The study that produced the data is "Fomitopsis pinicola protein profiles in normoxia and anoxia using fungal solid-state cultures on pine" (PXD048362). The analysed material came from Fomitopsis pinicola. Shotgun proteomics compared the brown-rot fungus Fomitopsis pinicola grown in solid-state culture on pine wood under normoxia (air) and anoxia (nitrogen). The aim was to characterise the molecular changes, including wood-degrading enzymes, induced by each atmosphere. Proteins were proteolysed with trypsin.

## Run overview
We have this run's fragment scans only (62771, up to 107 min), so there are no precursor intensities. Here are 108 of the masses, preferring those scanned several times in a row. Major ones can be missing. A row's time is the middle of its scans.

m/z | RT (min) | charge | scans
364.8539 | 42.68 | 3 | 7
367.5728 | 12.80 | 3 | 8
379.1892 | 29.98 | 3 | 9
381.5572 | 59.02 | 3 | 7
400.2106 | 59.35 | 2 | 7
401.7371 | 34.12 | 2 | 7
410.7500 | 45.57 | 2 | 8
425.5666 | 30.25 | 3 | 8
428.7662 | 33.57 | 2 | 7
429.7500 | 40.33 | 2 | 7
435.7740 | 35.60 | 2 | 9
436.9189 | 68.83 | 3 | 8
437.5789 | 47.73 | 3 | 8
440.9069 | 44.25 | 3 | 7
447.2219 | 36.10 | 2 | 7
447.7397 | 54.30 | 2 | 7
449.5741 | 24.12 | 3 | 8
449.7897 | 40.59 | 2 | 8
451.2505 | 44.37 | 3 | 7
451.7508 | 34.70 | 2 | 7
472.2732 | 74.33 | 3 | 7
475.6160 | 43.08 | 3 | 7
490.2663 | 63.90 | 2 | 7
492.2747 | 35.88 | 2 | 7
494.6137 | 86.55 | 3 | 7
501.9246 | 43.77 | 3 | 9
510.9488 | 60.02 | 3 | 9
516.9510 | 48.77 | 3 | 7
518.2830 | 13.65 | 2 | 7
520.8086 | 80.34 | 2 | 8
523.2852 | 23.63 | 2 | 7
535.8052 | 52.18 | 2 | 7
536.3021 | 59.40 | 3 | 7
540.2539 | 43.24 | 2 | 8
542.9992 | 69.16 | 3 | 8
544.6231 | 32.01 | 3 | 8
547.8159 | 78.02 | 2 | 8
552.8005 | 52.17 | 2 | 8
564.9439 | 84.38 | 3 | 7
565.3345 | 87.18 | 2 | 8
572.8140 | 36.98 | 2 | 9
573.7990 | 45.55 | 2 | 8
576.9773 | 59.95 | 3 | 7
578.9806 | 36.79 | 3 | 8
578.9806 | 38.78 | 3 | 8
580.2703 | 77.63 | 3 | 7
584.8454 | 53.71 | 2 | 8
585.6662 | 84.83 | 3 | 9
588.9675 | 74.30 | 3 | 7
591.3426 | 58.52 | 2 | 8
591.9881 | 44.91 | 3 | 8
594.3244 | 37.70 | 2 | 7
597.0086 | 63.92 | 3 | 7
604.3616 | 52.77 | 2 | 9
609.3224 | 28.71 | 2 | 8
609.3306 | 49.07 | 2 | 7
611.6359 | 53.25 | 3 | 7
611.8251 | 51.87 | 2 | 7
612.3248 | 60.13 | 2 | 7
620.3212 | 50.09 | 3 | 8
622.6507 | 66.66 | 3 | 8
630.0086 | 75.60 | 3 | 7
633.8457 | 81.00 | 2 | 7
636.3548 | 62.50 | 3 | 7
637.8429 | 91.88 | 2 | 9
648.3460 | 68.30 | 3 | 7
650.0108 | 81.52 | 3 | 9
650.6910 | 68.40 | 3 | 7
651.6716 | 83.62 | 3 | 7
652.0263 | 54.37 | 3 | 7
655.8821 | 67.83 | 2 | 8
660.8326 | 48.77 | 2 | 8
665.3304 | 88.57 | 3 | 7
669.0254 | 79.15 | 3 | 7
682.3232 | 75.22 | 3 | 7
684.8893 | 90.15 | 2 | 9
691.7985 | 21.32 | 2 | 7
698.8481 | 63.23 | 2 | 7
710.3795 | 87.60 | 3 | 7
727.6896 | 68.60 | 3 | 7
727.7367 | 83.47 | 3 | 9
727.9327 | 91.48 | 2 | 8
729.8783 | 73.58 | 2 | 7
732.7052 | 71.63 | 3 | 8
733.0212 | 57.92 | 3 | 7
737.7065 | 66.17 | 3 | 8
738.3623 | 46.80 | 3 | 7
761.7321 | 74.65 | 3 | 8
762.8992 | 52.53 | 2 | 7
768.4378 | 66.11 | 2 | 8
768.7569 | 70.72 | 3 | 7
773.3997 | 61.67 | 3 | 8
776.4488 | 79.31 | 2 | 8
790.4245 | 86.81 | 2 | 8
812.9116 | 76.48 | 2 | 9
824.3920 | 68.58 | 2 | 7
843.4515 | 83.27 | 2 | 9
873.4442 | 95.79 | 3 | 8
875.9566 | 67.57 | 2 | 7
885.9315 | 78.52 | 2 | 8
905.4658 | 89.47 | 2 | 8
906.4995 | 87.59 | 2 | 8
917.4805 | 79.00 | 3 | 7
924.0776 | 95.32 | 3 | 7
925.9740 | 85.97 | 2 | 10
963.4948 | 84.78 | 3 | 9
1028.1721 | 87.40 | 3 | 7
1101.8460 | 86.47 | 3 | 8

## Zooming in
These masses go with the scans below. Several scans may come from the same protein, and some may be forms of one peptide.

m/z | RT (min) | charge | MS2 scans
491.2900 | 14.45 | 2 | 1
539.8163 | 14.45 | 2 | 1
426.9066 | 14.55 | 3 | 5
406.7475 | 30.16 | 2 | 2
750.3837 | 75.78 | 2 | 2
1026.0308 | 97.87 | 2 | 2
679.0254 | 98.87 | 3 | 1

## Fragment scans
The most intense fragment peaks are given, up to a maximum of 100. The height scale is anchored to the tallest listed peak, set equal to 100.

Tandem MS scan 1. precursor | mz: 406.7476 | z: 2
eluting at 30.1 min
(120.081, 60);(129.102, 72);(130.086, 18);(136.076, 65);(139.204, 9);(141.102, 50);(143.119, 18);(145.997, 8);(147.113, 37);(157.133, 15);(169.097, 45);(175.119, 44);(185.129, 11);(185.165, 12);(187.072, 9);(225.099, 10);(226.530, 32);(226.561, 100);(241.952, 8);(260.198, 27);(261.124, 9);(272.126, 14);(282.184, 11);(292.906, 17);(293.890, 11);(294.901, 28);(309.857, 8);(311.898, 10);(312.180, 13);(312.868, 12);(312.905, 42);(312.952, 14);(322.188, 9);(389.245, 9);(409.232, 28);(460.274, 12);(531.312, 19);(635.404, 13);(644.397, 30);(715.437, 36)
Rank 1: PALAAELK [very high]
Fragment annotation:
129.10  y(1)-H2O
130.09  y(1)-NH3
141.10  a(2)
147.11  y(1)
169.10  b(2)
260.20  y(2)
272.13  internal-AAE
282.18  b(3)
389.25  y(3)
460.27  y(4)
531.31  y(5)
644.40  y(6)
715.44  y(7)

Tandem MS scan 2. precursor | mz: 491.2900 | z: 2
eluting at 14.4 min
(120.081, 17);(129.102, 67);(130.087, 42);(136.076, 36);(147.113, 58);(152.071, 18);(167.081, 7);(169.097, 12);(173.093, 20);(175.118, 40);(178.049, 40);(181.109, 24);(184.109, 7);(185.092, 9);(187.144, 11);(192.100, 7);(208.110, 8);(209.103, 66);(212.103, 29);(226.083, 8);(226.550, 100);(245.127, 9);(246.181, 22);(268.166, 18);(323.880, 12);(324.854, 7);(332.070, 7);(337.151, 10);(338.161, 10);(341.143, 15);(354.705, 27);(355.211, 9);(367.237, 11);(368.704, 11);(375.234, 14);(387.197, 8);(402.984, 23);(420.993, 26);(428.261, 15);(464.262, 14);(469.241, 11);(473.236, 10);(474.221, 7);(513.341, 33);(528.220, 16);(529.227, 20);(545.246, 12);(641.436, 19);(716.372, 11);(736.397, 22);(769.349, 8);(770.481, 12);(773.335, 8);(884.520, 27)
Rank 1: PNEKPAVVK [very high]
Fragment annotation:
129.10  y(1)-H2O
130.09  y(1)-NH3
147.11  y(1)
184.11  a(2)
212.10  b(2)
246.18  y(2)
268.17  internal-PAV
341.14  b(3)
367.24  internal-PAVV
368.70  b(7)^2
469.24  b(4)
513.34  y(5)
641.44  y(6)
736.40  b(7)
770.48  y(7)
884.52  y(8)

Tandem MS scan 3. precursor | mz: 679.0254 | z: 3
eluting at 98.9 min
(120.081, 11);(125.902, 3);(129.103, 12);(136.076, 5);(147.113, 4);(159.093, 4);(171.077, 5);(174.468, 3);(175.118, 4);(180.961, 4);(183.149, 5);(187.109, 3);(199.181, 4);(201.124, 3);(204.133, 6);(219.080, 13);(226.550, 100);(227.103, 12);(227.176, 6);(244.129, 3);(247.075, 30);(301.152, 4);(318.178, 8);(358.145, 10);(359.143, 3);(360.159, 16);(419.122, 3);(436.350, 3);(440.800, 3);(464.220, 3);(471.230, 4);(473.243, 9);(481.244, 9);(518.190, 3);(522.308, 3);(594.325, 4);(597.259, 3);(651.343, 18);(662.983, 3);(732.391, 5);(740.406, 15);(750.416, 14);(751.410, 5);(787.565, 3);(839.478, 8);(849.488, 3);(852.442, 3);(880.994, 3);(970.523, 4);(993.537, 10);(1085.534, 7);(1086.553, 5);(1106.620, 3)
Rank 1: DMIIVPEMIGSVVGIYNGK [very high]
Fragment annotation:
129.10  y(1)-H2O
136.08  Y immonium
147.11  y(1)
187.11  y(2)-NH3
204.13  y(2)
219.08  a(2)
244.13  internal-GSV
247.08  b(2)
301.15  y(3)-NH3
318.18  y(3)
358.15  internal-PEM
360.16  b(3)
471.23  internal-PEMI
473.24  b(4)
481.24  y(4)
594.33  y(5)
651.34  y(6)
750.42  y(7)
849.49  y(8)
993.54  y(10)
1106.62  y(11)

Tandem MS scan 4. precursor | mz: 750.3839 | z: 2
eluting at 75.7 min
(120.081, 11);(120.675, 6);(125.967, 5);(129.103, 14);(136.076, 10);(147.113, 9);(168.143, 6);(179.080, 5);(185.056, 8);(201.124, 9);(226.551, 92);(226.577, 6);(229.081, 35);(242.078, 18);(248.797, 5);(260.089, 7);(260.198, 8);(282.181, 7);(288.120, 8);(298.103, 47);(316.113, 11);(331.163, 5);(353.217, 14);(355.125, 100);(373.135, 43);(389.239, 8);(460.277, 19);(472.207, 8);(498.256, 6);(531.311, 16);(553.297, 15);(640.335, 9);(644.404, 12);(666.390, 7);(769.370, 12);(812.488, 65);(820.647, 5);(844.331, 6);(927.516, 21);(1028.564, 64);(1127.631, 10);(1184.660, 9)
Relative to scan 1, this peptide measures about 687.27 Da heavier. The peaks in common include that scan's y(1), y(2), y(3), y(4), y(5) and y(6).
Rank 1: [+42.0106]-ADSGVTDPALAAELK [very high]
Fragment annotation:
129.10  y(1)-H2O
147.11  y(1)
201.12  internal-VT
229.08  b(2)
242.08  internal-DSG-H2O
260.09  internal-DSG
260.20  y(2)
282.18  internal-PAL
288.12  a(3)
298.10  b(3)-H2O
316.11  b(3)
353.22  internal-PALA
355.13  b(4)-H2O
373.14  b(4)
389.24  y(3)
460.28  y(4)
472.21  b(5)
531.31  y(5)
553.30  internal-PALAAE
644.40  y(6)
812.49  y(8)
927.52  y(9)
1028.56  y(10)
1127.63  y(11)
1184.66  y(12)

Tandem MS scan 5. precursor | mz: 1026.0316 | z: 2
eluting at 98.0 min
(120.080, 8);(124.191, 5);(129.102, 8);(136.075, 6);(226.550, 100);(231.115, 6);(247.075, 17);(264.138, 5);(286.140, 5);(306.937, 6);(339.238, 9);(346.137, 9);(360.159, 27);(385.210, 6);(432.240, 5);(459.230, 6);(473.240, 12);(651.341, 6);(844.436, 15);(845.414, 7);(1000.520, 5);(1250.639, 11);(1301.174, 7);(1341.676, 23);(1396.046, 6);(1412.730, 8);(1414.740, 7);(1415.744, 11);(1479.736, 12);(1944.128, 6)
Relative to scan 3, the neutral mass is about 15.99 Da heavier. The peaks in common include scan 3's b(2), b(3), b(4) and y(6).
Rank 1: DMIIVPEM[+15.9949]IGSVVGIYNGK [high]
Fragment annotation:
129.10  y(1)-H2O
136.08  Y immonium
247.08  b(2)
360.16  b(3)
473.24  b(4)
651.34  y(6)
1415.74  y(14)-CH4SO
1479.74  y(14)

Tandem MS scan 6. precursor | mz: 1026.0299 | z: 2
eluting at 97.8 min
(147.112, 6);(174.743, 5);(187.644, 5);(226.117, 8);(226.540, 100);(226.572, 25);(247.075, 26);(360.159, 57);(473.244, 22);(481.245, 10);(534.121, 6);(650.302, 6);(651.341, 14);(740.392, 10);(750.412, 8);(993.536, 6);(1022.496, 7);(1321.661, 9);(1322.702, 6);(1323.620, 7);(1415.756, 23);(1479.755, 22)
Same precursor as scan 5 and at about the same time. The peaks in common include scan 5's b(2), b(3), b(4), y(6) and y(14).
Rank 1: DMIIVPEM[+15.9949]IGSVVGIYNGK [very high]
Fragment annotation:
147.11  y(1)
247.08  b(2)
360.16  b(3)
473.24  b(4)
481.25  y(4)
651.34  y(6)
740.39  y(14)^2
750.41  y(7)
993.54  y(10)
1415.76  y(14)-CH4SO
1479.76  y(14)

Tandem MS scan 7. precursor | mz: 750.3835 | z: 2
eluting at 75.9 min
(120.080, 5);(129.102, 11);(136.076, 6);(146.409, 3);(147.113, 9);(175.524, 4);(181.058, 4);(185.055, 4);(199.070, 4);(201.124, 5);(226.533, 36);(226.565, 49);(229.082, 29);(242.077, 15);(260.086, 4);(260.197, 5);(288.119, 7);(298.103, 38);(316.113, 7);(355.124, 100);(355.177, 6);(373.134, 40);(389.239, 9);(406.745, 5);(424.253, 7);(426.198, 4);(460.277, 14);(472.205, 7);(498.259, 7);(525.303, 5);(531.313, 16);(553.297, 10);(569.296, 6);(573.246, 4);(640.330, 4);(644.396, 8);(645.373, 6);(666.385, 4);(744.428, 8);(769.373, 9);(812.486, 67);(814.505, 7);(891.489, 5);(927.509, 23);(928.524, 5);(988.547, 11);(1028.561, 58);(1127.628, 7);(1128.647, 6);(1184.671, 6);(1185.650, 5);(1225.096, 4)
The same precursor as scan 4 and at about the same time. Shared peaks include scan 4's y(3), y(4), y(5), y(6), y(8), y(9), y(10) and y(11).
Rank 1: [+42.0106]-ADSGVTDPALAAELK [very high]
Fragment annotation:
129.10  y(1)-H2O
147.11  y(1)
201.12  internal-VT
229.08  b(2)
242.08  internal-DSG-H2O
260.09  internal-DSG
260.20  y(2)
288.12  a(3)
298.10  b(3)-H2O
316.11  b(3)
355.12  b(4)-H2O
373.13  b(4)
389.24  y(3)
406.75  y(8)^2
424.25  internal-PALAA
460.28  y(4)
472.21  b(5)
531.31  y(5)
553.30  internal-PALAAE
573.25  b(6)
644.40  y(6)
812.49  y(8)
927.51  y(9)
1028.56  y(10)
1127.63  y(11)

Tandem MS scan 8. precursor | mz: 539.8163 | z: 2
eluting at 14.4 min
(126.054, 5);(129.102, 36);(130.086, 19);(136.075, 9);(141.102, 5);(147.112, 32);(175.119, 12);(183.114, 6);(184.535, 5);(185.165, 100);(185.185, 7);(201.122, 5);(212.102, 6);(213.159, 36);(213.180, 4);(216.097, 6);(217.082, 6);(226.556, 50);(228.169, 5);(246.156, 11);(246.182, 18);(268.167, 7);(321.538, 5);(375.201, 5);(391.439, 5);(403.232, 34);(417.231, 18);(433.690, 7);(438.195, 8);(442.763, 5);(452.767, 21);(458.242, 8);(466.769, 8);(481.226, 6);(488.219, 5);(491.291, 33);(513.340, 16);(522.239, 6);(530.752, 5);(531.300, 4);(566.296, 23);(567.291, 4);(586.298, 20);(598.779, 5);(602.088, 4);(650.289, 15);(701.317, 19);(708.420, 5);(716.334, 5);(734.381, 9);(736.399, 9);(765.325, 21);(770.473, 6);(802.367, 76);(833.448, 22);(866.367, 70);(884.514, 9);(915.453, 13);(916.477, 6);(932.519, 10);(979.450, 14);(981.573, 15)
Against scan 2, this peptide measures about 97.05 Da heavier. The peaks in common include that scan's y(1), y(2), y(5), y(7) and y(8). Shifted by that mass, divided by the ion's charge: scan 2's b(3) to 438.20 (b(4) here), b(4) to 566.30 (b(5) here), b(7) to 833.45 (b(8) here), b(7)^2 to 417.23 (b(8)^2 here).
Rank 1: PPNEKPAVVK [very high]
Fragment annotation:
129.10  y(1)-H2O
130.09  y(1)-NH3
147.11  y(1)
228.17  y(2)-H2O
246.18  y(2)
268.17  internal-PAV
417.23  b(8)^2
438.20  b(4)
442.76  y(8)^2
458.24  b(9)-NH3^2
466.77  b(9)^2
491.29  y(9)^2
513.34  y(5)
531.30  precursor-NH3^2
566.30  b(5)
734.38  b(7)
770.47  y(7)
833.45  b(8)
884.51  y(8)
932.52  b(9)
981.57  y(9)

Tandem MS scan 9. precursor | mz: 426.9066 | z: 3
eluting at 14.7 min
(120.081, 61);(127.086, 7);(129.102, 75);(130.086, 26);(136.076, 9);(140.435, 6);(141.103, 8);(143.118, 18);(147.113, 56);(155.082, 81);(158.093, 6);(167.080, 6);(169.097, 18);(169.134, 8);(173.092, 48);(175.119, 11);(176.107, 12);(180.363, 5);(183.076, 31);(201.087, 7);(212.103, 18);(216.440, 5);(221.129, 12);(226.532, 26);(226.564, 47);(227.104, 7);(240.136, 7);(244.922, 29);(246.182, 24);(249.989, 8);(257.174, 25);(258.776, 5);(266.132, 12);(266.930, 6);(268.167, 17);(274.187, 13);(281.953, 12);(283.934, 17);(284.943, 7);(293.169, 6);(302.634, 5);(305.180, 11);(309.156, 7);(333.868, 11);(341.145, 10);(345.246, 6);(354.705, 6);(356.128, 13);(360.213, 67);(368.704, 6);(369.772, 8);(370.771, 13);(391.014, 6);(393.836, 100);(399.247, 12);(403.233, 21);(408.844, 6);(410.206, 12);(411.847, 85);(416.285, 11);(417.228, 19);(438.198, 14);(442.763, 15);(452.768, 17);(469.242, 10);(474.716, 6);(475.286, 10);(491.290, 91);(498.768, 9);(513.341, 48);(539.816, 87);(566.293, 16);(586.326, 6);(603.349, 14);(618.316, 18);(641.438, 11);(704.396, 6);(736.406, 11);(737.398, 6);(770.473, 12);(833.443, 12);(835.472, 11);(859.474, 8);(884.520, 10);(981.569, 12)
Relative to scan 8, the neutral mass is about 200.08 Da heavier. Recurring here: scan 8's y(1), y(2), y(5), y(7), y(8), y(8)^2, y(9) and y(9)^2.
Rank 1: EAPPNEKPAVVK [very high]
Fragment annotation:
129.10  y(1)-H2O
130.09  y(1)-NH3
147.11  y(1)
173.09  a(2)
183.08  b(2)-H2O
201.09  b(2)
246.18  y(2)
257.17  y(5)^2
268.17  internal-PAV
309.16  internal-PPN
341.15  internal-PNE
345.25  y(3)
360.21  y(10)^3
416.29  y(4)
438.20  internal-PPNE
442.76  y(8)^2
469.24  internal-PNEK
491.29  y(9)^2
513.34  y(5)
539.82  y(10)^2
566.29  internal-PPNEK
641.44  y(6)
770.47  y(7)
884.52  y(8)
981.57  y(9)

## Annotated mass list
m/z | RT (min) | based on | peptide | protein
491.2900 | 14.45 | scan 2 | PNEKPAVVK | 40S ribosomal protein S15 (S8FR15)
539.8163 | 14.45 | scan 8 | PPNEKPAVVK | 40S ribosomal protein S15 (S8FR15)
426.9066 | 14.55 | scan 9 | EAPPNEKPAVVK | 40S ribosomal protein S15 (S8FR15)
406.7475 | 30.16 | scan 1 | PALAAELK | 40S ribosomal protein S15 (S8FR15)
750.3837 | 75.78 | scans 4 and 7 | [+42.0106]-ADSGVTDPALAAELK | 40S ribosomal protein S15 (S8FR15)
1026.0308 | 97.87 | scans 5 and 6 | DMIIVPEM[+15.9949]IGSVVGIYNGK | 40S ribosomal protein S15 (S8FR15)
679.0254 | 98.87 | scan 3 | DMIIVPEMIGSVVGIYNGK | 40S ribosomal protein S15 (S8FR15)

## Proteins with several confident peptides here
- Scans 1, 2, 3, 4, 5, 6, 7, 8 and 9: 6 peptides of 40S ribosomal protein S15 (FOMPIDRAFT_1023641, S8FR15, Fomitopsis schrenkii). These scans cover residues 2-16, 75-86 and 91-109 of its 154 residues.